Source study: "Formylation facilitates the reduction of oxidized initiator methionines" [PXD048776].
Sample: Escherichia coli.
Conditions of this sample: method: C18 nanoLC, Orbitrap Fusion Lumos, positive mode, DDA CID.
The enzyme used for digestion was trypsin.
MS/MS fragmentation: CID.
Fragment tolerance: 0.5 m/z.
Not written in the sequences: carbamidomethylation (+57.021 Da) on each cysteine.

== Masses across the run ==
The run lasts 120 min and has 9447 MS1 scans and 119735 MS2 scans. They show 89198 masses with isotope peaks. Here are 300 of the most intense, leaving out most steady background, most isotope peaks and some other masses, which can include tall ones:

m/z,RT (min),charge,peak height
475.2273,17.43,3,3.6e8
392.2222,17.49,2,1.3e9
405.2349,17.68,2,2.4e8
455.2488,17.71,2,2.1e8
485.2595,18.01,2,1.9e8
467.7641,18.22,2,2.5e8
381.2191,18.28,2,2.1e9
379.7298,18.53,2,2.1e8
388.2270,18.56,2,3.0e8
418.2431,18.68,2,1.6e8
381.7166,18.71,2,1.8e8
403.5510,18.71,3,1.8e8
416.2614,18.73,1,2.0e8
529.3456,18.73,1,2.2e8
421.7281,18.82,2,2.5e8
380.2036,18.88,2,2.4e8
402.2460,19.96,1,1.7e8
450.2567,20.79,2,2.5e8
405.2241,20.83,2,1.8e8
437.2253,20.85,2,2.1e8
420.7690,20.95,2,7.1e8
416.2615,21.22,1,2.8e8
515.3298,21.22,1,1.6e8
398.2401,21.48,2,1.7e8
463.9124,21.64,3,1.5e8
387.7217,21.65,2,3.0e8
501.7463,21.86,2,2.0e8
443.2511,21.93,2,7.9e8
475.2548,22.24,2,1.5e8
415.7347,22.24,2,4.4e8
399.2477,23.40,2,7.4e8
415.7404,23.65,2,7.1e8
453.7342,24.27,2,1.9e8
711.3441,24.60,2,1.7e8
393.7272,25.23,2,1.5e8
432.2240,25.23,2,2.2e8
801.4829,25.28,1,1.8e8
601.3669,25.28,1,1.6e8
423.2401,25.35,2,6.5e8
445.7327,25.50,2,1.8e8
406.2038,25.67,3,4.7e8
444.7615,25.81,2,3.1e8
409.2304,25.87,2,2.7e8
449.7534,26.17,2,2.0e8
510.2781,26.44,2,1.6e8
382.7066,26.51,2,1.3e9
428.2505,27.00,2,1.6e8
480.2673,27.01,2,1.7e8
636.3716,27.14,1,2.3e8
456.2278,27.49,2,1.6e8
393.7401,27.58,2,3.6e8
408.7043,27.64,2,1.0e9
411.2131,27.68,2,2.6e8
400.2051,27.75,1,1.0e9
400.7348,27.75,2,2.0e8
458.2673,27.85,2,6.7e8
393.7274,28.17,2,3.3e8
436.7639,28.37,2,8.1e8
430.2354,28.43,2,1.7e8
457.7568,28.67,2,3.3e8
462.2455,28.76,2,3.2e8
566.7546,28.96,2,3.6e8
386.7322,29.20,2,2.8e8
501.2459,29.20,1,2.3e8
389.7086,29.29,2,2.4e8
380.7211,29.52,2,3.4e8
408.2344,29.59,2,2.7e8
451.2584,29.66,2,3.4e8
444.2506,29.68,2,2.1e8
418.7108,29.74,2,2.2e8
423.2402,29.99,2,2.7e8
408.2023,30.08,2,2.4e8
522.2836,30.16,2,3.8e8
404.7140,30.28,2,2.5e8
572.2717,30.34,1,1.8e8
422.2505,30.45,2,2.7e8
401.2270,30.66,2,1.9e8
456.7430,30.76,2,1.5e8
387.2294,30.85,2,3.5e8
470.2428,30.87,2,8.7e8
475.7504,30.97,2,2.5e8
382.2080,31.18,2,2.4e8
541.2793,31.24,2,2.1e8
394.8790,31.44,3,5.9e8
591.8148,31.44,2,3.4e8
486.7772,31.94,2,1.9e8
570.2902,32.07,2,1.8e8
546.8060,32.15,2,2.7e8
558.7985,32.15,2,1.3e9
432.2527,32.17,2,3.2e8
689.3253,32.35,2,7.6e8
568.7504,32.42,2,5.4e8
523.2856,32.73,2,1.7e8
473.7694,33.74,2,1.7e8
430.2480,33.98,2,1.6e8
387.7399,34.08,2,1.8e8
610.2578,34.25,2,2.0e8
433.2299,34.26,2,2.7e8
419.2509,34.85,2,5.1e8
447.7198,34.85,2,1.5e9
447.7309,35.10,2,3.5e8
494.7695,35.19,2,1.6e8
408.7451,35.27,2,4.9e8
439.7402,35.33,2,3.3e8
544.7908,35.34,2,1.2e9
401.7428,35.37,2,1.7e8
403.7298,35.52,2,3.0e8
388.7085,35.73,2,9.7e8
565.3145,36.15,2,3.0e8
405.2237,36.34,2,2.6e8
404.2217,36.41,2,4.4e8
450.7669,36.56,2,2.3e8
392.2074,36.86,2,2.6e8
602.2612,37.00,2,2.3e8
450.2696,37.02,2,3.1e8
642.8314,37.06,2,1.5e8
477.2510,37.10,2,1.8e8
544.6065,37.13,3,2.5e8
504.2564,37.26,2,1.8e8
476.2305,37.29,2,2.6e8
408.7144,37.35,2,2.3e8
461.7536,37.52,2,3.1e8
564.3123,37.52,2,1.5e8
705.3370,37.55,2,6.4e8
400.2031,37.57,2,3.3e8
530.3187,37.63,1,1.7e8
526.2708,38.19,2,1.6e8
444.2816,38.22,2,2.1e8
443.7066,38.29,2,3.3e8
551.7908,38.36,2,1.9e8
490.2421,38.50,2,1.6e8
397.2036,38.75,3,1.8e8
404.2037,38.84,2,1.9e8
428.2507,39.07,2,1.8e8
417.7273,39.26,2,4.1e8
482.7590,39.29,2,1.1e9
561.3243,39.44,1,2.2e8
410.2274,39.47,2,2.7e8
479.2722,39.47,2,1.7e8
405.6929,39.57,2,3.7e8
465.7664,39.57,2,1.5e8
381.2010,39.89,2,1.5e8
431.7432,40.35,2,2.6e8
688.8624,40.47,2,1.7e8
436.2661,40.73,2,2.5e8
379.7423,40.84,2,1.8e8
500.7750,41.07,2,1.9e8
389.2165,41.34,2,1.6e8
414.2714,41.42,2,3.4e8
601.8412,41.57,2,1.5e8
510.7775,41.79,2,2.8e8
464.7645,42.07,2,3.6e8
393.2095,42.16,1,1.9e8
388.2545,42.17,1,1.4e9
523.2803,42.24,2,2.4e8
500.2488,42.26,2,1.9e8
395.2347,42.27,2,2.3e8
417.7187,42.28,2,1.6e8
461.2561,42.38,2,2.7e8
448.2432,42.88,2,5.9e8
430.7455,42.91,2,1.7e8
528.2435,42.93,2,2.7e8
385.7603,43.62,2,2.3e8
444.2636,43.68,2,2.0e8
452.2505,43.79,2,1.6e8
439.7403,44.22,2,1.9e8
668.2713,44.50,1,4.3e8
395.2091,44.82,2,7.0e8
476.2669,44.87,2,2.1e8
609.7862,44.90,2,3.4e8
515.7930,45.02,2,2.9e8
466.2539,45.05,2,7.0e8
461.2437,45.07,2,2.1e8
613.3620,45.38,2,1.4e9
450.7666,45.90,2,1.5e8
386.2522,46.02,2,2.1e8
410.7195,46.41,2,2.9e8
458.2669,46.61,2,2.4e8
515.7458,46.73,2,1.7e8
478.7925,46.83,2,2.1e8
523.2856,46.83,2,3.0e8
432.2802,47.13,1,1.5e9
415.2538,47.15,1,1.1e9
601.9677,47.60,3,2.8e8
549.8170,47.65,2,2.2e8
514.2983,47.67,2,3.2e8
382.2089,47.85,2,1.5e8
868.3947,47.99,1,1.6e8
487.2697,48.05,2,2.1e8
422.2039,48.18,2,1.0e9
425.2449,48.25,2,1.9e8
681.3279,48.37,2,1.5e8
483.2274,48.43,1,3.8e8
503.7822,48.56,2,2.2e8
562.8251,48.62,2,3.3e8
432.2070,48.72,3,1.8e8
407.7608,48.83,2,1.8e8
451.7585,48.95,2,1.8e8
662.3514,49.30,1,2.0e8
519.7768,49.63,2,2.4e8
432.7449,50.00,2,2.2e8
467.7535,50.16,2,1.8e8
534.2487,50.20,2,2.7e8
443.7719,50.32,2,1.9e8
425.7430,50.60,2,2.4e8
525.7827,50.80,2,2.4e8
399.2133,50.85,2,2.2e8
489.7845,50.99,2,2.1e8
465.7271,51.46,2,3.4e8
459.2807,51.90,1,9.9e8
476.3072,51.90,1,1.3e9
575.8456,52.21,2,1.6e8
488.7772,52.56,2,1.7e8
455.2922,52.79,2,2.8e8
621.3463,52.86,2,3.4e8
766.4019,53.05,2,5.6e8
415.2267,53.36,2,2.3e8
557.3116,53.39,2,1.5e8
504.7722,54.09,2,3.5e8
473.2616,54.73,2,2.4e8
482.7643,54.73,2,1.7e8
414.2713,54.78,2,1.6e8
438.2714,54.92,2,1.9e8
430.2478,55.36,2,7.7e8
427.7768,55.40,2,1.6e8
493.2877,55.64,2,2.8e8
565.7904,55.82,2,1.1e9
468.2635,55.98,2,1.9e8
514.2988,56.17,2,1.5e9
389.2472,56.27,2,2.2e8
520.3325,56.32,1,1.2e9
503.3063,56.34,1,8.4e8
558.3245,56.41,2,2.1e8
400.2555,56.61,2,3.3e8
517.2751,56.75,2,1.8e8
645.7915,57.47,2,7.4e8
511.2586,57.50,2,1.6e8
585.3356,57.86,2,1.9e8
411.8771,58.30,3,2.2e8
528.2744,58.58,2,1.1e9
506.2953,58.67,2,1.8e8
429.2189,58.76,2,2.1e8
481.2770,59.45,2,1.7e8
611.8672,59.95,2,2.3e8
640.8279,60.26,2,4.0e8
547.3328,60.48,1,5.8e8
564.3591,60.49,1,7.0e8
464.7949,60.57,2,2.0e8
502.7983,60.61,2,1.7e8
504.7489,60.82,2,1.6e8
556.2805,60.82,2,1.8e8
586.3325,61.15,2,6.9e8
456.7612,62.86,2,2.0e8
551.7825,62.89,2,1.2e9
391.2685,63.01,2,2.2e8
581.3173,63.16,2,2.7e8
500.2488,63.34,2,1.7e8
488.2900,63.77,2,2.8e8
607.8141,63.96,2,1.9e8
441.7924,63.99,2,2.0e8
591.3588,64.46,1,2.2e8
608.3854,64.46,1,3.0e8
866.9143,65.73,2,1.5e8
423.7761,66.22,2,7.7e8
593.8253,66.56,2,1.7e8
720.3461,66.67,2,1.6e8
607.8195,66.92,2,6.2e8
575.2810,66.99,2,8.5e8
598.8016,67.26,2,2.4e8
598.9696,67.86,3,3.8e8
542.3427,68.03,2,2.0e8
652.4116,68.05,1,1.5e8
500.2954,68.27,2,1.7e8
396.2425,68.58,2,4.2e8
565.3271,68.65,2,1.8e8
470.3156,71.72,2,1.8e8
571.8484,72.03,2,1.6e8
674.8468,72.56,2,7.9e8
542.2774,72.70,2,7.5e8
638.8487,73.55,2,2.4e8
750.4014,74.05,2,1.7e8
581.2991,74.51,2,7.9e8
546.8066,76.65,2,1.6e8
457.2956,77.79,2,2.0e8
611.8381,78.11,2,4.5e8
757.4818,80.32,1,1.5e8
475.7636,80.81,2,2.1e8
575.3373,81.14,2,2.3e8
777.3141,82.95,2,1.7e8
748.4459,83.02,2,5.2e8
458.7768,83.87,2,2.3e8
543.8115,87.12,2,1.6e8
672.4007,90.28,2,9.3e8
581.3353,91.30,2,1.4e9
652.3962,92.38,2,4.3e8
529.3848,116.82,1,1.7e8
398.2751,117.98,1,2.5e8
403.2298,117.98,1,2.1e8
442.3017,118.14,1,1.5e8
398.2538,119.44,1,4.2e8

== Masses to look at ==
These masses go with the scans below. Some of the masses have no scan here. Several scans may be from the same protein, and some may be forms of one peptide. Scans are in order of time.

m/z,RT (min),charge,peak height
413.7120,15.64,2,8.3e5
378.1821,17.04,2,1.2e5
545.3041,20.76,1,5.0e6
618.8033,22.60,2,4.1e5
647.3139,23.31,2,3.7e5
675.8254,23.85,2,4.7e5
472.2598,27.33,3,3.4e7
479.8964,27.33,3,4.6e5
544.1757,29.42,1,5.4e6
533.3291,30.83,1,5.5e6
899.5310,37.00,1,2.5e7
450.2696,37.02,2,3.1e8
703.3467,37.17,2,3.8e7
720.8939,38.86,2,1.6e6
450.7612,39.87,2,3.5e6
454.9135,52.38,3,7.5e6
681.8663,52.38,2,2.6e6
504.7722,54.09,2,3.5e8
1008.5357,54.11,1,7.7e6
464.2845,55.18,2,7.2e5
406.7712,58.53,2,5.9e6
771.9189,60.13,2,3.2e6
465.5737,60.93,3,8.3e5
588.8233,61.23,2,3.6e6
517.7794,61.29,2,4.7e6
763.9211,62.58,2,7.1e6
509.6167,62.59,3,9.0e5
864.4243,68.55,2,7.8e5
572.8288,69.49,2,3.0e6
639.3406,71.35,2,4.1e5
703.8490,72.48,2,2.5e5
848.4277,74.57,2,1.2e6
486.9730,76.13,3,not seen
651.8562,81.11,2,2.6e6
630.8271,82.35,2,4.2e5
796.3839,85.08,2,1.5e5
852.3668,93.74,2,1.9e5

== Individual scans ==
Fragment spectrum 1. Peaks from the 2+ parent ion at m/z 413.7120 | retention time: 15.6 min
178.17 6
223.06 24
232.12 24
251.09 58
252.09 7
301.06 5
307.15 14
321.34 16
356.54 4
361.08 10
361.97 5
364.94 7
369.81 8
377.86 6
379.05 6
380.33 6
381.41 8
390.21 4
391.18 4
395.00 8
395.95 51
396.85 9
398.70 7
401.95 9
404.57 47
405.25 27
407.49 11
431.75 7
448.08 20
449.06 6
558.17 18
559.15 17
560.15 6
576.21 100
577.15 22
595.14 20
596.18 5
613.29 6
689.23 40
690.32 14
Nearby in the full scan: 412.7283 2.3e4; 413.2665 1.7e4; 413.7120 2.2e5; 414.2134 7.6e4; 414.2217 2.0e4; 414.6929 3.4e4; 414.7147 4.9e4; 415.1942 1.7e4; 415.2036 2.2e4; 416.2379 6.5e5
Leading candidate: HLQSEGR
How sure: 0.99
Runners-up: -
Peak assignments:
m/z 576.21: y5+
m/z 251.09: b2+
m/z 404.57: precursor-H2O++
m/z 689.23: y6+
m/z 223.06: a2+
m/z 232.12: y2+
m/z 448.08: y4+
m/z 595.14: b5+
m/z 558.17: y5-H2O+
m/z 690.32: y6+ isotope
m/z 361.08: y3+ or b3-H2O+
m/z 379.05: b3+
m/z 596.18: b5+ isotope

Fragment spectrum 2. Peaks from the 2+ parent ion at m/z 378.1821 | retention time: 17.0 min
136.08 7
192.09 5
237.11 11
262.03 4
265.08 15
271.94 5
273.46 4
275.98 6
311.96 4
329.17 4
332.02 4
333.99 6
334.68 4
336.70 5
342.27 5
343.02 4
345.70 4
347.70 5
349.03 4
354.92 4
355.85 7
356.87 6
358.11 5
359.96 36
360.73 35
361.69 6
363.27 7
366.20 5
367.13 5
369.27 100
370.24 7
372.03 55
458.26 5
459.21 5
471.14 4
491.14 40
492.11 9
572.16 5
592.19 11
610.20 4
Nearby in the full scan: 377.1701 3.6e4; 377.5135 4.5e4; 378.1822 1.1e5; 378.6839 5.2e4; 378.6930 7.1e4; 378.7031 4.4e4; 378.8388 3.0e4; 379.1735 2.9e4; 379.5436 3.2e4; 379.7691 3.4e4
Leading candidate: YTDATGK
How sure: 0.75
Runners-up: -
Peak assignments:
m/z 369.27: precursor-H2O++
m/z 491.14: y5+
m/z 265.08: b2+
m/z 592.19: y6+
m/z 237.11: a2+
m/z 492.11: y5+ isotope

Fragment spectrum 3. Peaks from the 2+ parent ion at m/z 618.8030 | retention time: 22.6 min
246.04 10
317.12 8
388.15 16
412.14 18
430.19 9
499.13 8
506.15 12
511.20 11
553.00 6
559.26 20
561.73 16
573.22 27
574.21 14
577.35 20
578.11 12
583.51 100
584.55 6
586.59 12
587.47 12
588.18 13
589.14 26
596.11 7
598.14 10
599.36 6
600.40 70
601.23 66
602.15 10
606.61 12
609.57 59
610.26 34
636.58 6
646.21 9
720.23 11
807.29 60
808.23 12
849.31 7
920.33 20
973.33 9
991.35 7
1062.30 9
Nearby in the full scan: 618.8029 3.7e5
Leading candidate: GSATLSM(+15.99)GQAAAR
How sure: 0.99
Runners-up: -
Peak assignments:
m/z 807.29: y8+
m/z 609.57: precursor-H2O++
m/z 573.22: y6+
m/z 920.33: b10+ or y9+
m/z 412.14: b5-H2O+
m/z 388.15: y4+
m/z 808.23: y8+ isotope
m/z 720.23: y7+
m/z 511.20: y10++
m/z 246.04: y2+
m/z 646.21: b7-H2O+
m/z 430.19: b5+
m/z 973.33: b11-H2O+
m/z 1062.30: b12+
m/z 849.31: b9+
m/z 991.35: b11+

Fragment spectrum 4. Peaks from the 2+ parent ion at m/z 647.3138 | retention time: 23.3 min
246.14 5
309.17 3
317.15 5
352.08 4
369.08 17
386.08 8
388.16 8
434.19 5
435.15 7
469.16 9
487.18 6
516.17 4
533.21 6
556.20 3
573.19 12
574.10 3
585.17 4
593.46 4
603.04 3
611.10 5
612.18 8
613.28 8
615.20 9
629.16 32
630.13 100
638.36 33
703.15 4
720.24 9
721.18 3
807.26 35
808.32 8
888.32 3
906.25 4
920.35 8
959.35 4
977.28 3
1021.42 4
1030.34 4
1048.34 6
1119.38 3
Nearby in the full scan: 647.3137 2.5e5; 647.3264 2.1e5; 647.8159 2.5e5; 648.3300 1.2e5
Against scan 3, the neutral mass is about 57.02 Da heavier. Shared peaks include that scan's y2+, y4+, y6+, y7+ and y8+. Shifted by that mass: that scan's b5+ to 487.18 (b6+ here), b9+ to 906.25 (b10+ here), b11+ to 1048.34 (b12+ here), b12+ to 1119.38 (b13+ here).
Leading candidate: GGSATLSM(+15.99)GQAAAR
How sure: 0.99
Runners-up: -
Peak assignments:
m/z 807.26: y8+
m/z 638.36: precursor-H2O++
m/z 573.19: y6+
m/z 720.24: y7+
m/z 469.16: b6-H2O+
m/z 388.16: y4+
m/z 808.32: y8+ isotope
m/z 920.35: y9+
m/z 1048.34: b12+
m/z 487.18: b6+
m/z 317.15: y3+
m/z 246.14: y2+
m/z 1021.42: y10+
m/z 906.25: b10+
m/z 1030.34: b12-H2O+
m/z 516.17: y5+
m/z 959.35: b11-H2O+
m/z 721.18: b8+
m/z 1119.38: b13+
m/z 888.32: b10-H2O+
m/z 977.28: b11+

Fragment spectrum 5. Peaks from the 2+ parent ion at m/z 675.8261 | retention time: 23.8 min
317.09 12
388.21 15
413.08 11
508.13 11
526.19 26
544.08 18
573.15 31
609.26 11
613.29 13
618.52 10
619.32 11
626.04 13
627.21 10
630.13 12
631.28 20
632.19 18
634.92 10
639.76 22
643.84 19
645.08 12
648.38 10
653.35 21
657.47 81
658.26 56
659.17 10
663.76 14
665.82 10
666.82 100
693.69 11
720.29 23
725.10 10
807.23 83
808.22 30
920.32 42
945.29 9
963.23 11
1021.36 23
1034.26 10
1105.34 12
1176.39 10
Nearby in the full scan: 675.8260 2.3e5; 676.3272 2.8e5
Relative to scan 4, this peptide measures about 57.02 Da heavier. The peaks in common include scan 4's y3+, y4+, y6+, y7+, y8+, y9+ and y10+. Moved by the same mass: scan 4's b6+ to 544.08 (b7+ here), b10+ to 963.23 (b11+ here), b11+ to 1034.26 (b12+ here), b12+ to 1105.34 (b13+ here), b13+ to 1176.39 (b14+ here).
Leading candidate: GGGSATLSM(+15.99)GQAAAR
How sure: 0.99
Runners-up: -
Peak assignments:
m/z 666.82: precursor-H2O++
m/z 807.23: y8+
m/z 920.32: y9+
m/z 573.15: y6+
m/z 808.22: y8+ isotope
m/z 526.19: b7-H2O+
m/z 1021.36: y10+
m/z 720.29: y7+
m/z 631.28: b8+
m/z 544.08: b7+
m/z 388.21: y4+
m/z 1105.34: b13+
m/z 317.09: y3+
m/z 963.23: b11+
m/z 413.08: b6-H2O+
m/z 1034.26: b12+
m/z 1176.39: b14+
m/z 945.29: b11-H2O+

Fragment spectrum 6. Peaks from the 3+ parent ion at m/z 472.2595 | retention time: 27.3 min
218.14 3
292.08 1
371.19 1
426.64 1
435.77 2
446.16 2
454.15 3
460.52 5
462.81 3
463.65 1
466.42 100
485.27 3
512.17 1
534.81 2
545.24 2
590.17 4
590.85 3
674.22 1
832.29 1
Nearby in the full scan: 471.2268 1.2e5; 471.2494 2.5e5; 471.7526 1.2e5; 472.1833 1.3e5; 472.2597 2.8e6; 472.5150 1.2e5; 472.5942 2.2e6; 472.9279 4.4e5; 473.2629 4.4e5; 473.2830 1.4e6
Leading candidate: unassigned

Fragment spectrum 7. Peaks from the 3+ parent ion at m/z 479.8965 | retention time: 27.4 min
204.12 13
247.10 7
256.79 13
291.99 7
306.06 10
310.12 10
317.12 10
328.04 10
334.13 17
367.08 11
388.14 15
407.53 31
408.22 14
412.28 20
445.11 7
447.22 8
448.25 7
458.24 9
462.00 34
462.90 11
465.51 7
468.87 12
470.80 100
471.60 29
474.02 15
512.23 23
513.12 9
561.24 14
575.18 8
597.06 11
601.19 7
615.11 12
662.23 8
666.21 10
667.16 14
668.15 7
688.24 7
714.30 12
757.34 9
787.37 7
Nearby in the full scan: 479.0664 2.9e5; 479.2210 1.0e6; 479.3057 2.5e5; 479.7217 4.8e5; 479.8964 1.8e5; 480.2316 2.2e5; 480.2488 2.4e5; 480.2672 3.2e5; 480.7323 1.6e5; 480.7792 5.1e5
Leading candidate: AGGGSATLSM(+31.99)GQAAAR
How sure: 0.40
Runners-up: -
Peak assignments:
m/z 462.00: b11++
m/z 412.28: y8++
m/z 388.14: y4+
m/z 561.24: b13++
m/z 615.11: b8+
m/z 468.87: y9++
m/z 317.12: y3+

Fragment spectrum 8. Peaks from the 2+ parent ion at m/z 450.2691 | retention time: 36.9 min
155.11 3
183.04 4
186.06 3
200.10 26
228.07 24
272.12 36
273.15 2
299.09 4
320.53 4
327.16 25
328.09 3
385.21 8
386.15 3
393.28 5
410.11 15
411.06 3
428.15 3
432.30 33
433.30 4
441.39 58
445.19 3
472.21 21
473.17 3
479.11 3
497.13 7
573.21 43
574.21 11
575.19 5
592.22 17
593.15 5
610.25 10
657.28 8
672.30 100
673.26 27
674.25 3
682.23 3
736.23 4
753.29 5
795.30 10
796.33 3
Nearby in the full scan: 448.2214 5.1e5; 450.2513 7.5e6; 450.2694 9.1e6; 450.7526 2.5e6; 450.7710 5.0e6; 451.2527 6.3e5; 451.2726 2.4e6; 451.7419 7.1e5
Leading candidate: NLVQQVAK
How sure: 0.99
Runners-up: -
Peak assignments:
m/z 672.30: y6+
m/z 441.39: precursor-H2O++
m/z 573.21: y5+
m/z 673.26: y6+ isotope
m/z 200.10: a2+ or y2-H2O+
m/z 327.16: b3+
m/z 228.07: b2+
m/z 574.21: y5+ isotope
m/z 753.29: b7+
m/z 393.28: y7++
m/z 736.23: b7-NH3+
m/z 682.23: b6+
m/z 428.15: y4-NH3+
m/z 445.19: y4+

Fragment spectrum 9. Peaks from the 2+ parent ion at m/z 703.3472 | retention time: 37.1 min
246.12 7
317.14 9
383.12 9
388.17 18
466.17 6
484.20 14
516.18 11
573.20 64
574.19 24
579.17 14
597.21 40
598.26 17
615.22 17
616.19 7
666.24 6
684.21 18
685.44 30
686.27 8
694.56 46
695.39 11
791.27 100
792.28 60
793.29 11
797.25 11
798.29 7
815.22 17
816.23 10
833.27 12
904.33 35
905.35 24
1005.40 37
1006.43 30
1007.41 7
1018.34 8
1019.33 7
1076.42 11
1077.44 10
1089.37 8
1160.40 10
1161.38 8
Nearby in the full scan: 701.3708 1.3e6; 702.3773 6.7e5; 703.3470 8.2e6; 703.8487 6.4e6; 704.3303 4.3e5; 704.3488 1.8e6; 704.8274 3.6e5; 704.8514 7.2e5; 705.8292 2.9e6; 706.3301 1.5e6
Relative to scan 5, the neutral mass is about 55.04 Da heavier. Recurring here: scan 5's y3+, y4+ and y6+. Moved by the same mass: scan 5's b11+ to 1018.34 (b12+ here), b12+ to 1089.37 (b13+ here), b13+ to 1160.40 (b14+ here), y10+ to 1076.42 (y11+ here).
Leading candidate: AGGGSATLSMGQAAAR
How sure: 0.99
Runners-up: -
Peak assignments:
m/z 791.27: y8+
m/z 573.20: y6+
m/z 792.28: y8+ isotope
m/z 694.56: precursor-H2O++
m/z 597.21: b8-H2O+
m/z 1005.40: y10+
m/z 904.33: y9+
m/z 1006.43: y10+ isotope
m/z 905.35: y9+ isotope
m/z 574.19: y6+ isotope
m/z 388.17: y4+
m/z 684.21: b9-H2O+
m/z 598.26: b8-H2O+ isotope
m/z 615.22: b8+
m/z 815.22: b10-H2O+
m/z 484.20: b7-H2O+
m/z 833.27: b10+
m/z 516.18: y5+
m/z 1076.42: y11+
m/z 1160.40: b14+
m/z 816.23: b10-H2O+ isotope
m/z 383.12: b6-H2O+
m/z 317.14: y3+
m/z 1161.38: b14+ isotope
m/z 1018.34: b12+
m/z 1089.37: b13+
m/z 246.12: y2+
m/z 616.19: b8+ isotope

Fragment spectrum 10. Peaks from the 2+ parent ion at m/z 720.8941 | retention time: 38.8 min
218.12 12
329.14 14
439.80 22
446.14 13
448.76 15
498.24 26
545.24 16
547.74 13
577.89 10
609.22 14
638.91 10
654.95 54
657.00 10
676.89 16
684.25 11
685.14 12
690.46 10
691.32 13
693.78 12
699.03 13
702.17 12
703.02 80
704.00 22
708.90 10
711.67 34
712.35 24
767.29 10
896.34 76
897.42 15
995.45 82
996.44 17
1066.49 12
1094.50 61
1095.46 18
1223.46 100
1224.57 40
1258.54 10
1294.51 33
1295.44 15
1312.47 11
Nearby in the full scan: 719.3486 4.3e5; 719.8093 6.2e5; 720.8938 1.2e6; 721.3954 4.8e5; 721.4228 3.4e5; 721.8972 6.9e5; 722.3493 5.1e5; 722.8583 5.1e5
Leading candidate: (+26.02)-RIQNAGTEVVEAK
How sure: 0.65
Runners-up: -
Peak assignments:
m/z 1223.46: b11+
m/z 995.45: b9+
m/z 896.34: b8+
m/z 1094.50: b10+
m/z 1224.57: b11+ isotope
m/z 711.67: precursor-H2O++
m/z 1294.51: b12+
m/z 498.24: b9++
m/z 1095.46: b10+ isotope
m/z 996.44: b9+ isotope
m/z 545.24: y5+
m/z 897.42: b8+ isotope
m/z 448.76: b8++
m/z 1295.44: b12+ isotope
m/z 609.22: b5+
m/z 547.74: b10++
m/z 446.14: y4+
m/z 218.12: y2+
m/z 1066.49: a10+
m/z 1258.54: y12+
m/z 767.29: b7+

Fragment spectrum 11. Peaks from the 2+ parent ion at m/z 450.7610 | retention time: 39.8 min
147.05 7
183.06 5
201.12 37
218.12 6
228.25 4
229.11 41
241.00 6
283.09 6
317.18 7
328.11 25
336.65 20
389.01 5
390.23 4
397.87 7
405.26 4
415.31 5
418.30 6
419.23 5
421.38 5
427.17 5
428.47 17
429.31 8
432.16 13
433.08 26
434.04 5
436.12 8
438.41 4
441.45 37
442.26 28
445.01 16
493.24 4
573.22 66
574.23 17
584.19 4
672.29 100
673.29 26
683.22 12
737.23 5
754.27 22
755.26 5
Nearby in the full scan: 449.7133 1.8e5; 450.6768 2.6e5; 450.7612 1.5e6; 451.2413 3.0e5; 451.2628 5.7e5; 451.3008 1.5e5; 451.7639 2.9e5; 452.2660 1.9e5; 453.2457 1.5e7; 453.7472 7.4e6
Leading candidate: N(+0.98)LVQQVAK
How sure: 0.98
Runners-up: -
Peak assignments:
m/z 672.29: y6+
m/z 573.22: y5+
m/z 229.11: b2+
m/z 201.12: a2+
m/z 441.45: precursor-H2O++
m/z 673.29: y6+ isotope
m/z 328.11: b3+
m/z 754.27: b7+
m/z 336.65: y6++
m/z 574.23: y5+ isotope
m/z 683.22: b6+
m/z 317.18: y3+
m/z 147.05: y1+
m/z 218.12: y2+
m/z 755.26: b7+ isotope
m/z 427.17: y4-H2O+
m/z 737.23: b7-NH3+
m/z 584.19: b5+

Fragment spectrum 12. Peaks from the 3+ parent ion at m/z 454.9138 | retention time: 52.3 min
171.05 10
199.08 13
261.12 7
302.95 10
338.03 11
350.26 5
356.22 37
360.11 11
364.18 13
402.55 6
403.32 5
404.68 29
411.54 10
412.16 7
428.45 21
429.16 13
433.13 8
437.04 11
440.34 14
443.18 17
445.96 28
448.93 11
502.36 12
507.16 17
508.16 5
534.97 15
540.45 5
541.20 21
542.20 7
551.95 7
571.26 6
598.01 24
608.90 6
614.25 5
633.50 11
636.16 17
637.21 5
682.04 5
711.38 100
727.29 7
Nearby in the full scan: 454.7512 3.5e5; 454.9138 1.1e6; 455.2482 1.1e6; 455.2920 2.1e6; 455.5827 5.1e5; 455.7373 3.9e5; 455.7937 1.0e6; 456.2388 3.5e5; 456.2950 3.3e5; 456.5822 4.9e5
Leading candidate: KDIALGEEFVNK
How sure: 0.99
Runners-up: -
Peak assignments:
m/z 541.20: b5+
m/z 507.16: y4+
m/z 636.16: y5+
m/z 429.16: b8++
m/z 364.18: b7++
m/z 502.36: b9++
m/z 360.11: y3+
m/z 448.93: precursor-H2O+++
m/z 411.54: y7++
m/z 542.20: b5+ isotope
m/z 727.29: b7+
m/z 261.12: y2+
m/z 402.55: y7-H2O++
m/z 637.21: y5+ isotope
m/z 508.16: y4+ isotope

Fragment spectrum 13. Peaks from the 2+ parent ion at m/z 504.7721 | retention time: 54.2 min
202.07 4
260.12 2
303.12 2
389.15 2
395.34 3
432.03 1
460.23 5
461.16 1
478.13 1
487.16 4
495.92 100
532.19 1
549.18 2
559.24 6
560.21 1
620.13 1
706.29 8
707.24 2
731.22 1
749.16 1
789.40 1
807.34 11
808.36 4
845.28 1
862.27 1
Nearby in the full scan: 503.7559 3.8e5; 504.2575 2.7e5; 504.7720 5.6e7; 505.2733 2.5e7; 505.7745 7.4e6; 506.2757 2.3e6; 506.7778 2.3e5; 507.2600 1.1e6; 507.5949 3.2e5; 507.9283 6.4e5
Leading candidate: SNTFVAELK
How sure: 0.99
Runners-up: -
Peak assignments:
m/z 495.92: precursor-H2O++
m/z 807.34: y7+
m/z 706.29: y6+
m/z 559.24: y5+
m/z 460.23: y4+
m/z 808.36: y7+ isotope
m/z 202.07: b2+
m/z 395.34: y7-H2O++
m/z 303.12: b3+
m/z 707.24: y6+ isotope
m/z 260.12: y2+
m/z 389.15: y3+
m/z 549.18: b5+
m/z 789.40: y7-H2O+
m/z 731.22: b7-H2O+
m/z 461.16: y4+ isotope
m/z 560.21: y5+ isotope

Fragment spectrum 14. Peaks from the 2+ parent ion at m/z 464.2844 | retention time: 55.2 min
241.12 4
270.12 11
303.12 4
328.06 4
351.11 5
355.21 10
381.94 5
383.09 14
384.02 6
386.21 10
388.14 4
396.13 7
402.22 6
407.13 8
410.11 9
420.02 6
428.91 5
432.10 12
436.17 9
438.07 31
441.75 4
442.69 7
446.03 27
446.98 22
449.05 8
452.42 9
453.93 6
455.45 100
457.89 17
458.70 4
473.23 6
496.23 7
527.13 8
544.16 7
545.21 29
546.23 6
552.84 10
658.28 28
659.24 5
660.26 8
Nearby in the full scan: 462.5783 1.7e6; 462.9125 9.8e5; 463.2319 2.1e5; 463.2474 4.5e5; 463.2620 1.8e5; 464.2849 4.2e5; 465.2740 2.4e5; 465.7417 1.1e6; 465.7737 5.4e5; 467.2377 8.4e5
Leading candidate: VGILLEQR
How sure: 0.99
Runners-up: -
Peak assignments:
m/z 455.45: precursor-H2O++
m/z 545.21: y4+
m/z 658.28: y5+
m/z 383.09: b4+
m/z 432.10: y3+
m/z 270.12: b3+
m/z 355.21: a4+
m/z 386.21: y6++
m/z 496.23: b5+
m/z 546.23: y4+ isotope
m/z 659.24: y5+ isotope
m/z 303.12: y2+

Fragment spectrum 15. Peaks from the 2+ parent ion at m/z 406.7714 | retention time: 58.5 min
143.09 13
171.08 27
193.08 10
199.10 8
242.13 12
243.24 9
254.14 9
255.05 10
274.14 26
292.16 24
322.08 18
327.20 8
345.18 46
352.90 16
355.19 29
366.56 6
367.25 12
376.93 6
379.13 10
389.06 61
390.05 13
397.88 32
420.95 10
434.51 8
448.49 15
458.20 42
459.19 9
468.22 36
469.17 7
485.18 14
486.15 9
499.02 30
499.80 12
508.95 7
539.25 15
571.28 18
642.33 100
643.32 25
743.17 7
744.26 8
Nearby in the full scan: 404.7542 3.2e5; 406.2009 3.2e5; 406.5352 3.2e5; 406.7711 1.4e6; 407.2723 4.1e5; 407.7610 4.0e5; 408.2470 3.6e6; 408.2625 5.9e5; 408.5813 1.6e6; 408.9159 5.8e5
Leading candidate: AVALLAVR
How sure: 0.99
Runners-up: -
Peak assignments:
m/z 642.33: y6+
m/z 345.18: y3+
m/z 458.20: y4+
m/z 468.22: b5+
m/z 397.88: precursor-H2O++
m/z 355.19: b4+
m/z 171.08: b2+
m/z 274.14: y2+
m/z 643.32: y6+ isotope
m/z 571.28: y5+
m/z 539.25: b6+
m/z 143.09: a2+
m/z 242.13: b3+
m/z 459.19: y4+ isotope
m/z 469.17: b5+ isotope

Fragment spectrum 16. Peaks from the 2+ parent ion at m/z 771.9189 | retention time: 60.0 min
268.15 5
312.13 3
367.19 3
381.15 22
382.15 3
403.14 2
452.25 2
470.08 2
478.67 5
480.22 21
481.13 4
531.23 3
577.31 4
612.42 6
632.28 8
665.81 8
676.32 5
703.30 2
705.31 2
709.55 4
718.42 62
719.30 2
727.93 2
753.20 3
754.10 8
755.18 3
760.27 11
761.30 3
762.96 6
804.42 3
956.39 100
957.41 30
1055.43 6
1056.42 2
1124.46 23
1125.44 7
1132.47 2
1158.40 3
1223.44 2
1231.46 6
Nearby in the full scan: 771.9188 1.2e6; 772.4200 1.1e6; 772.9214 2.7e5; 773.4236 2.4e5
Leading candidate: unassigned

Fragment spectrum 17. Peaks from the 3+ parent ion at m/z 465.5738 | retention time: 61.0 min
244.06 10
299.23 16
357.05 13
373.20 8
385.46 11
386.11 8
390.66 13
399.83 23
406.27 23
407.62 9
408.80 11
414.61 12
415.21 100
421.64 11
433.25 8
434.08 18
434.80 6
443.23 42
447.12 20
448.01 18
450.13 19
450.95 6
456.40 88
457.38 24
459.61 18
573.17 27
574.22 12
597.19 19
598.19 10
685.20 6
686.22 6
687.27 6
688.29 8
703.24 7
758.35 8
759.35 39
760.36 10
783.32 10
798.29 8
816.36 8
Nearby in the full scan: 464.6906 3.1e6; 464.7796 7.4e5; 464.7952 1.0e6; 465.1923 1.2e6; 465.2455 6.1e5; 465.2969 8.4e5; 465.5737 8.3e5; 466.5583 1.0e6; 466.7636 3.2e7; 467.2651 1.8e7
Leading candidate: KQDPDTLFFQR
How sure: 0.40
Runners-up: -
Peak assignments:
m/z 399.83: b7++
m/z 406.27: y6++
m/z 597.19: y4+
m/z 450.13: y3+
m/z 459.61: precursor-H2O+++
m/z 299.23: y4++
m/z 433.25: y3-NH3+
m/z 798.29: b7+
m/z 450.95: y3+ isotope
m/z 685.20: b6+

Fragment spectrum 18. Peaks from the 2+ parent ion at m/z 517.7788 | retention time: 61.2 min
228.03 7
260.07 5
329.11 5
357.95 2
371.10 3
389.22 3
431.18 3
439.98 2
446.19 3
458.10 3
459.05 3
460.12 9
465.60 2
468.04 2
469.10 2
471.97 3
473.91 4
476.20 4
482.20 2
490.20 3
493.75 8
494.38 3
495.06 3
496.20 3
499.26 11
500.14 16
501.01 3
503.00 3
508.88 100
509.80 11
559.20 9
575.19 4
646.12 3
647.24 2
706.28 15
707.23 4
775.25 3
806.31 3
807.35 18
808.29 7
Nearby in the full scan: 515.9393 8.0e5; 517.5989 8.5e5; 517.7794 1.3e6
Compared with scan 13, the neutral mass is about 26.01 Da heavier. Recurring here: that scan's y2+, y3+, y4+, y5+, y6+ and y7+. Moved by the same mass: that scan's b2+ to 228.03, b3+ to 329.11, b5+ to 575.19.
Leading candidate: (+26.02)-SNTFVAELK
How sure: 0.85
Runners-up: -
Peak assignments:
m/z 508.88: precursor-H2O++
m/z 807.35: y7+
m/z 706.28: y6+
m/z 460.12: y4+
m/z 559.20: y5+
m/z 228.03: b2+
m/z 808.29: y7+ isotope
m/z 260.07: y2+
m/z 329.11: b3+
m/z 707.23: y6+ isotope
m/z 575.19: b5+
m/z 476.20: b4+
m/z 458.10: b4-H2O+
m/z 646.12: b6+
m/z 389.22: y3+
m/z 371.10: y3-H2O+
m/z 775.25: b7+

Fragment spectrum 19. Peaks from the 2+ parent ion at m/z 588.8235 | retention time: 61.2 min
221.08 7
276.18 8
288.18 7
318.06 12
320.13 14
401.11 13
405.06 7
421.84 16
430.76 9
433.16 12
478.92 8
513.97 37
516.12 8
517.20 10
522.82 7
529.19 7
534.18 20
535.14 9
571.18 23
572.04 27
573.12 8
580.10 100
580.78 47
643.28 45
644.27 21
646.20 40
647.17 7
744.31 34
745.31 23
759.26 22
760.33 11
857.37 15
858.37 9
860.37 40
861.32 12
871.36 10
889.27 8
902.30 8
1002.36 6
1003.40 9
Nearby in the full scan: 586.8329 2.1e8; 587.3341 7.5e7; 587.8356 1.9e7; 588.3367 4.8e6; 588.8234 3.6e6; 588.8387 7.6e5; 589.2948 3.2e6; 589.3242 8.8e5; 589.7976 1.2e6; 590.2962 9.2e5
Leading candidate: GM(+31.99)VLTGGGALLR
How sure: 0.85
Runners-up: -
Peak assignments:
m/z 580.10: precursor-H2O++
m/z 580.78: precursor-NH3++
m/z 643.28: y7+
m/z 744.31: y8+
m/z 644.27: y7+ isotope
m/z 534.18: b5+
m/z 857.37: y9+
m/z 320.13: b3+
m/z 401.11: y3+
m/z 433.16: b4+
m/z 871.36: b10-H2O+
m/z 858.37: y9+ isotope
m/z 535.14: b5+ isotope
m/z 478.92: y10++
m/z 516.12: b5-H2O+
m/z 889.27: b10+
m/z 221.08: b2+
m/z 405.06: a4+
m/z 288.18: y2+
m/z 529.19: y5+
m/z 1002.36: b11+

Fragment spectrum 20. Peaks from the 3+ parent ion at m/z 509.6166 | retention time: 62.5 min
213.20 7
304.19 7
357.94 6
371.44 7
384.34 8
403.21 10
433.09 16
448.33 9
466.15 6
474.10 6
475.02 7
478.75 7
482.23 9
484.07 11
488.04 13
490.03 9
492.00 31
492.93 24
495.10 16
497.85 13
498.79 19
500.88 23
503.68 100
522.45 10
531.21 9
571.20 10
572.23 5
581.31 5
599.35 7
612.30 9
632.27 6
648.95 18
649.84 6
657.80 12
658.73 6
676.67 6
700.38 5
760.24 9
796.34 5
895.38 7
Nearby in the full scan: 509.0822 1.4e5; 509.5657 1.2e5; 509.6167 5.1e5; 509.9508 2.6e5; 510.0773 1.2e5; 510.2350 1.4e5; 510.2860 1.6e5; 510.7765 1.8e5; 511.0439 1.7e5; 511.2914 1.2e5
Leading candidate: VLVCVPVGATQVER
How sure: 0.99
Runners-up: -
Peak assignments:
m/z 503.68: precursor-H2O+++
m/z 498.79: b10++
m/z 648.95: y12-H2O++
m/z 657.80: y12++
m/z 403.21: y3+
m/z 571.20: b5+
m/z 612.30: b12++
m/z 760.24: y7+
m/z 531.21: y4+
m/z 448.33: b9++
m/z 384.34: b7++
m/z 478.75: y9++
m/z 599.35: y11-H2O++
m/z 304.19: y2+
m/z 895.38: b9+
m/z 213.20: b2+
m/z 632.27: y5+
m/z 572.23: b5+ isotope

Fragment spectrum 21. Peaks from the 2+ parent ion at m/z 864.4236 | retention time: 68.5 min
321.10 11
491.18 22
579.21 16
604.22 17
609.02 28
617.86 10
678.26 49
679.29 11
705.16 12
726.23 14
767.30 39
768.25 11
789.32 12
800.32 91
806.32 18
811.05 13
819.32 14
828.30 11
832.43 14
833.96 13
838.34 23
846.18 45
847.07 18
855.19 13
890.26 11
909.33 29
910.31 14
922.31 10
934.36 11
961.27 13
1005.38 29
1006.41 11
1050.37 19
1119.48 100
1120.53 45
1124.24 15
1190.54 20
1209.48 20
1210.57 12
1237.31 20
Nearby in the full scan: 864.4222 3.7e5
Leading candidate: LM(+31.99)GGGAGFAQQPLFSSK
How sure: 0.40
Runners-up: -
Peak assignments:
m/z 678.26: y6+
m/z 1005.38: y9+
m/z 491.18: a6+
m/z 1209.48: y11+
m/z 1050.37: b11+
m/z 806.32: y7+
m/z 726.23: y15++
m/z 855.19: precursor-H2O++
m/z 789.32: y7-NH3+
m/z 705.16: b8-H2O+
m/z 1210.57: y11+ isotope
m/z 934.36: y8+
m/z 1006.41: y9+ isotope
m/z 321.10: y3+
m/z 679.29: y6+ isotope
m/z 922.31: b10+

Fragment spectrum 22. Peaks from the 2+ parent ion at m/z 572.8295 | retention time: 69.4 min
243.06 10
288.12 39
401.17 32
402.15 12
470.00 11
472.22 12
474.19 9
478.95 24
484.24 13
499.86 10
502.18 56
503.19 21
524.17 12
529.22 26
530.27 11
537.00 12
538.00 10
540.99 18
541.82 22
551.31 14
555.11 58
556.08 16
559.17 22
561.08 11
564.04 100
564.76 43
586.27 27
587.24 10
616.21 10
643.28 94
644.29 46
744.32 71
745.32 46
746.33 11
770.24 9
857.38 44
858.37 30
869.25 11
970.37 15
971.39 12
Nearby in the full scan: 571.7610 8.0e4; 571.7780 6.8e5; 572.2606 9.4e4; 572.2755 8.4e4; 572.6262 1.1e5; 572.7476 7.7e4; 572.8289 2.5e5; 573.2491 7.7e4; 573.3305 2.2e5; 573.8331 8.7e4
Compared with scan 19, the neutral mass is about 31.99 Da lighter. Recurring here: scan 19's y2+, y5+, y7+, y8+, y9+ and y10++. Shifted by that mass: that scan's b5+ to 502.18, b11+ to 970.37.
Leading candidate: GMVLTGGGALLR
How sure: 0.99
Runners-up: -
Peak assignments:
m/z 564.04: precursor-H2O++
m/z 643.28: y7+
m/z 744.32: y8+
m/z 502.18: b5+
m/z 644.29: y7+ isotope
m/z 857.38: y9+
m/z 564.76: precursor-NH3++
m/z 288.12: y2+
m/z 401.17: y3+ or b4+
m/z 858.37: y9+ isotope
m/z 586.27: y6+
m/z 529.22: y5+
m/z 478.95: y10++
m/z 559.17: b6+
m/z 503.19: b5+ isotope
m/z 970.37: b11+
m/z 484.24: b5-H2O+
m/z 472.22: y4+
m/z 971.39: b11+ isotope
m/z 530.27: y5+ isotope
m/z 587.24: y6+ isotope
m/z 616.21: b7+
m/z 474.19: a5+

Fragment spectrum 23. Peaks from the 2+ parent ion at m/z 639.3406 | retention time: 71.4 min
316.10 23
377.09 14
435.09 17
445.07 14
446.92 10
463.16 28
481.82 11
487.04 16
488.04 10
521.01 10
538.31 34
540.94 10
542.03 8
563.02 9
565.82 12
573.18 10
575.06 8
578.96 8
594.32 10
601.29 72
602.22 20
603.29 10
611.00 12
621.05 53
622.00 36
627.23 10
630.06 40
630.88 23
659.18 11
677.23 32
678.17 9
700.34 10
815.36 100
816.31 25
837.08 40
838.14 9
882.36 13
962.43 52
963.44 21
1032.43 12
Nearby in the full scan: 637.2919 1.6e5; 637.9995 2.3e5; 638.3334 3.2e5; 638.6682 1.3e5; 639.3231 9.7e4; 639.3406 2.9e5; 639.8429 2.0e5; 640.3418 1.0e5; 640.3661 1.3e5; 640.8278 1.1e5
Leading candidate: SDLFN(+0.98)VNAGIVK
How sure: 0.98
Runners-up: -
Peak assignments:
m/z 815.36: y8+
m/z 601.29: y6+
m/z 962.43: y9+
m/z 630.06: precursor-H2O++
m/z 538.31: y10++
m/z 677.23: b6+
m/z 463.16: b4+
m/z 816.31: y8+ isotope
m/z 316.10: b3+
m/z 963.44: y9+ isotope
m/z 602.22: y6+ isotope
m/z 435.09: a4+
m/z 445.07: b4-H2O+
m/z 1032.43: b10+
m/z 481.82: y9++
m/z 659.18: b6-H2O+
m/z 700.34: y7+
m/z 678.17: b6+ isotope

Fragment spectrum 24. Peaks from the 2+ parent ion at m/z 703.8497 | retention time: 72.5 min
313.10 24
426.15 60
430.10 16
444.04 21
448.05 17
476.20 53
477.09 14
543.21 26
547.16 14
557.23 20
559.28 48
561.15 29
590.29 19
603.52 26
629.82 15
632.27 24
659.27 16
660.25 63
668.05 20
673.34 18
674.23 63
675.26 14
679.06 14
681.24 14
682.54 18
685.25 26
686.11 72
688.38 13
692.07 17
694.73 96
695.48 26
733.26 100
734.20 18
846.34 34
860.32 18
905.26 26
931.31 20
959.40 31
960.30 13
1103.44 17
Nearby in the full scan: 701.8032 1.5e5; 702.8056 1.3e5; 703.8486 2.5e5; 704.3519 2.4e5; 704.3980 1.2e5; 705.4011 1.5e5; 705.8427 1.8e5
Leading candidate: (+26.02)-NYGSLIGEATAER
How sure: 0.90
Runners-up: -
Peak assignments:
m/z 733.26: y7+
m/z 694.73: precursor-H2O++
m/z 674.23: b6+
m/z 476.20: y4+
m/z 846.34: y8+
m/z 959.40: y9+
m/z 561.15: b5+
m/z 543.21: b5-H2O+
m/z 931.31: b9+
m/z 860.32: b8+
m/z 734.20: y7+ isotope
m/z 1103.44: y11+ or b11+
m/z 448.05: b4+
m/z 430.10: b4-H2O+
m/z 477.09: y4+ isotope
m/z 547.16: y5+
m/z 675.26: b6+ isotope
m/z 960.30: y9+ isotope

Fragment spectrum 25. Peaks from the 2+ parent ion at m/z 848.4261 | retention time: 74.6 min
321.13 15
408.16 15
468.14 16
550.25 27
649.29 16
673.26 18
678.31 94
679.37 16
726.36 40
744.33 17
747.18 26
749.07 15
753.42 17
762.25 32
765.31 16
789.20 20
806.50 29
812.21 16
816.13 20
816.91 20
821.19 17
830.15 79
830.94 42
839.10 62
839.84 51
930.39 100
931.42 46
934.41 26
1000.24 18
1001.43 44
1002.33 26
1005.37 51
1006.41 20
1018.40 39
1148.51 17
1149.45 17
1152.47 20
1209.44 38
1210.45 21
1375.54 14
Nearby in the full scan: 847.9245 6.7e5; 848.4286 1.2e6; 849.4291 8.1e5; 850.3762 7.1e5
Leading candidate: LMGGGAGFAQQPLFSSK
How sure: 0.99
Runners-up: -
Peak assignments:
m/z 678.31: y6+
m/z 839.10: precursor-H2O++
m/z 1005.37: y9+
m/z 726.36: y15++
m/z 1018.40: b11+
m/z 1209.44: y11+
m/z 762.25: b9+
m/z 806.50: y7+
m/z 934.41: y8+
m/z 1210.45: y11+ isotope
m/z 1006.41: y9+ isotope
m/z 1152.47: y10+
m/z 673.26: b8-H2O+
m/z 744.33: b9-H2O+
m/z 468.14: y4+
m/z 679.37: y6+ isotope
m/z 321.13: y3+
m/z 1375.54: b14+

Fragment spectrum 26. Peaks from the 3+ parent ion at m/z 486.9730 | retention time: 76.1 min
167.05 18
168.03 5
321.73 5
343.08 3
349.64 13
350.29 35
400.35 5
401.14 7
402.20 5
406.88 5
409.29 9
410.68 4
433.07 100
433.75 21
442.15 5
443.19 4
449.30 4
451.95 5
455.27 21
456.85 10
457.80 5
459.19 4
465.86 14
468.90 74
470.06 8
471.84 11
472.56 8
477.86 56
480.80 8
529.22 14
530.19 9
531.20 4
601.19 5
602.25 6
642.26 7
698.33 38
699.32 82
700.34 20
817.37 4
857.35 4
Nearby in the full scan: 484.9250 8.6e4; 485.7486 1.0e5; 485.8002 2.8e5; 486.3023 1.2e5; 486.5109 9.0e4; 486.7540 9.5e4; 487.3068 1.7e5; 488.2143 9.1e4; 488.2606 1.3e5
Leading candidate: IVHLGPSLLSVPVK
How sure: 0.90
Runners-up: -
Peak assignments:
m/z 350.29: b3+
m/z 465.86: b9++
m/z 529.22: y5+
m/z 456.85: b9-H2O++
m/z 409.29: b8++
m/z 642.26: y6+
m/z 442.15: y4+
m/z 321.73: y6++
m/z 817.37: b8+
m/z 343.08: y3+

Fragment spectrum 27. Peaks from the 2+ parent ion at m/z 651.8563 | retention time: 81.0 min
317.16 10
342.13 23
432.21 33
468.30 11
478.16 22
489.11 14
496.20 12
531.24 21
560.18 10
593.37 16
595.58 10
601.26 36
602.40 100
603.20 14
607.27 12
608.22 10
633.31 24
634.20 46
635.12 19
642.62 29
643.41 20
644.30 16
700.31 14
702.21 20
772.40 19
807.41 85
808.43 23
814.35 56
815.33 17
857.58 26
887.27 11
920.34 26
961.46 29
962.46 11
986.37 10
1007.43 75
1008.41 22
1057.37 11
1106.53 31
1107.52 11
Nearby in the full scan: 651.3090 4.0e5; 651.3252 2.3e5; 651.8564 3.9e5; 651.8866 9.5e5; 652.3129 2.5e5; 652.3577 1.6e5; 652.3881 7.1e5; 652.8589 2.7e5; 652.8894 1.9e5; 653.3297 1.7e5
Relative to scan 23, this peptide measures about 25.03 Da heavier. Recurring here: scan 23's y6+ and y7+. Moved by the same mass: scan 23's b6+ to 702.21, b10+ to 1057.37.
Leading candidate: (+26.02)-SDLFNVNAGIVK
How sure: 0.80
Runners-up: -
Peak assignments:
m/z 814.35: y8+
m/z 601.26: y6+
m/z 961.46: y9+
m/z 642.62: precursor-H2O++
m/z 342.13: b3+ or y3-NH3+
m/z 702.21: b6+
m/z 815.33: y8+ isotope
m/z 489.11: b4+
m/z 603.20: b5+
m/z 700.31: y7+
m/z 962.46: y9+ isotope
m/z 1057.37: b10+
m/z 887.27: b8+

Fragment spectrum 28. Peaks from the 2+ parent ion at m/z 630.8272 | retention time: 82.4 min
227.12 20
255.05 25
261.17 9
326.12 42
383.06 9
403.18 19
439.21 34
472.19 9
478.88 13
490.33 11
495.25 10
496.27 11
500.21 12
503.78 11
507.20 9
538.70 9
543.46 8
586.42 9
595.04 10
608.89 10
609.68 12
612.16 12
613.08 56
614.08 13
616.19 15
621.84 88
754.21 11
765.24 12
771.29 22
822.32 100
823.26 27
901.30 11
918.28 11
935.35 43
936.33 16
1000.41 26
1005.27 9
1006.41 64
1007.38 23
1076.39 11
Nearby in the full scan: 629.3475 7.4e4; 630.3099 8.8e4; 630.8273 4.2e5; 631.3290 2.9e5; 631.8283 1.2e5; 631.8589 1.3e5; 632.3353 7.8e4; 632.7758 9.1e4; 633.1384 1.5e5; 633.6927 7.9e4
Relative to scan 12, the neutral mass is about 102.08 Da lighter. Shared peaks include scan 12's y2+ and y4+. Moved by the same mass: scan 12's b5+ to 439.21 (b4+ here).
Leading candidate: (+26.02)-DIALGEEFVNK
How sure: 0.80
Runners-up: -
Peak assignments:
m/z 822.32: y7+
m/z 621.84: precursor-H2O++
m/z 1006.41: y9+
m/z 935.35: y8+
m/z 326.12: b3+
m/z 439.21: b4+
m/z 823.26: y7+ isotope
m/z 1000.41: b9+
m/z 255.05: b2+
m/z 1007.38: y9+ isotope
m/z 227.12: a2+
m/z 936.33: y8+ isotope
m/z 765.24: y6+
m/z 754.21: b7+
m/z 901.30: b8+
m/z 496.27: b5+
m/z 503.78: y9++
m/z 507.20: y4+
m/z 383.06: y6++
m/z 261.17: y2+

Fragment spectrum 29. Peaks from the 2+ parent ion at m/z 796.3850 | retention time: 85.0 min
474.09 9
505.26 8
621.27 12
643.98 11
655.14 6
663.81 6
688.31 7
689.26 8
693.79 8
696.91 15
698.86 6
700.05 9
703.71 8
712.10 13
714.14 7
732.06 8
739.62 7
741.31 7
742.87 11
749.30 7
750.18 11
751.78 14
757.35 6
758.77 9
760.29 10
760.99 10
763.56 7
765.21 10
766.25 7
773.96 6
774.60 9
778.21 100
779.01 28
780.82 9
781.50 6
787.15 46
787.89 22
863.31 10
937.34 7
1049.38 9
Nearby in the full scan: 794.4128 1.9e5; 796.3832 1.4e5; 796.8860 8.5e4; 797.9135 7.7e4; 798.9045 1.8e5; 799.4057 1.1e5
Leading candidate: QALDDGELEFLEGR
How sure: 0.99
Runners-up: -
Peak assignments:
m/z 787.15: precursor-H2O++
m/z 696.91: y12++
m/z 712.10: b7-NH3+
m/z 621.27: y5+
m/z 750.18: y6+
m/z 863.31: y7+
m/z 474.09: y4+
m/z 1049.38: y9+

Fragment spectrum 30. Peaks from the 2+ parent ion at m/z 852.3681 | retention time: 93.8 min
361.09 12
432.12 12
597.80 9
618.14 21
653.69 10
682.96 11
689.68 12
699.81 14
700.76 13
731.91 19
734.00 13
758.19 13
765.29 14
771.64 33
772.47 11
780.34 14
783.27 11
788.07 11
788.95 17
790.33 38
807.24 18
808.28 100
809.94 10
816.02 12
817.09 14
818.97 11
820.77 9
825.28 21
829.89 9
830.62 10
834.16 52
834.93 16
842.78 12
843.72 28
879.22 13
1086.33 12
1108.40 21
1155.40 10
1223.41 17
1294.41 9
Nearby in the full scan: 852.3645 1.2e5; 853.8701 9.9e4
Leading candidate: M(+15.99)DFADTQNFWAWR
How sure: 0.99
Runners-up: -
Peak assignments:
m/z 825.28: b7+
m/z 1108.40: y8+
m/z 618.14: y4+
m/z 807.24: b7-H2O+
m/z 1223.41: y9+
m/z 765.29: y5+
m/z 879.22: y6+
m/z 1086.33: b9+
m/z 432.12: y3+
m/z 361.09: y2+
m/z 1294.41: y10+

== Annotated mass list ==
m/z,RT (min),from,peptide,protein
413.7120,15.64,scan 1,HLQSEGR,copA
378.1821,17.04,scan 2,YTDATGK (uncertain),"ygiB, if the peptide is right"
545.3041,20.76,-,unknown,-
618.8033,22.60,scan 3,GSATLSM(+15.99)GQAAAR,mdh
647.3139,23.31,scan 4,GGSATLSM(+15.99)GQAAAR,mdh
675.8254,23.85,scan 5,GGGSATLSM(+15.99)GQAAAR,mdh
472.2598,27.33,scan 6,unknown,-
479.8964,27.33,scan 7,AGGGSATLSM(+31.99)GQAAAR (only a guess),"mdh, if the peptide is right"
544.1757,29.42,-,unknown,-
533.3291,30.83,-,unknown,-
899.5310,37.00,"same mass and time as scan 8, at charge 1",NLVQQVAK,mdh
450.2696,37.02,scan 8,NLVQQVAK,mdh
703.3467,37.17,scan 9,AGGGSATLSMGQAAAR,mdh
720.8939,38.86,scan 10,(+26.02)-RIQNAGTEVVEAK (uncertain),"mdh, if the peptide is right"
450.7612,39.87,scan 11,N(+0.98)LVQQVAK,mdh
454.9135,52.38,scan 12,KDIALGEEFVNK,mdh
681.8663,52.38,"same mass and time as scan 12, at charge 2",KDIALGEEFVNK,mdh
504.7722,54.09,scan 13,SNTFVAELK,mdh
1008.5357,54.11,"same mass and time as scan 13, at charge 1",SNTFVAELK,mdh
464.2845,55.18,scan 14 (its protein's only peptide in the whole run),VGILLEQR,ybhS (rests on one peptide)
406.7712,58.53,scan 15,AVALLAVR,copA
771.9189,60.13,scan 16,unknown,-
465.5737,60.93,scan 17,KQDPDTLFFQR (only a guess),"ubiT, if the peptide is right"
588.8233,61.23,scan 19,GM(+31.99)VLTGGGALLR,mreB
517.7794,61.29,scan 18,(+26.02)-SNTFVAELK,mdh
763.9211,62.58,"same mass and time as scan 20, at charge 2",VLVCVPVGATQVER,mreB
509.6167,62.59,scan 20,VLVCVPVGATQVER,mreB
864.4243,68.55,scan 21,LM(+31.99)GGGAGFAQQPLFSSK (only a guess),"ygiB, if the peptide is right"
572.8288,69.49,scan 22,GMVLTGGGALLR,mreB
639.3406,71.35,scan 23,SDLFN(+0.98)VNAGIVK,mdh
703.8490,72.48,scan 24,(+26.02)-NYGSLIGEATAER,mreB
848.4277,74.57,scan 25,LMGGGAGFAQQPLFSSK,ygiB
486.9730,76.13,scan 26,IVHLGPSLLSVPVK,ubiT
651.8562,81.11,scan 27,(+26.02)-SDLFNVNAGIVK (uncertain),"mdh, if the peptide is right"
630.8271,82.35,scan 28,(+26.02)-DIALGEEFVNK (uncertain),"mdh, if the peptide is right"
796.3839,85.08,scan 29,QALDDGELEFLEGR,ubiT
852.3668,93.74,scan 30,M(+15.99)DFADTQNFWAWR,dapE

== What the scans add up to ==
- Scans 1 and 15: 2 peptides of Copper-exporting P-type ATPase (copA, Q59385). These scans cover residues 641-648 and 707-713 of its 834 residues.
- Scans 3, 4, 5, 8, 9, 11, 12, 13, 18 and 23: 8 peptides of Malate dehydrogenase (mdh, P61891). These scans cover residues 88-107, 154-162, 218-233 and 301-312 of its 312 residues. Scans 7, 10, 27 and 28 may belong here too.
- Scans 19, 20, 22 and 24: 3 peptides of Cell shape-determining protein MreB (mreB, P0A9X4). These scans cover residues 110-123, 205-217 and 290-301 of its 347 residues.
- Scans 26 and 29: 2 peptides of Ubiquinone biosynthesis accessory factor UbiT (ubiT, P64601). These scans cover residues 9-22 and 43-56 of its 174 residues. Scan 17 may belong here too.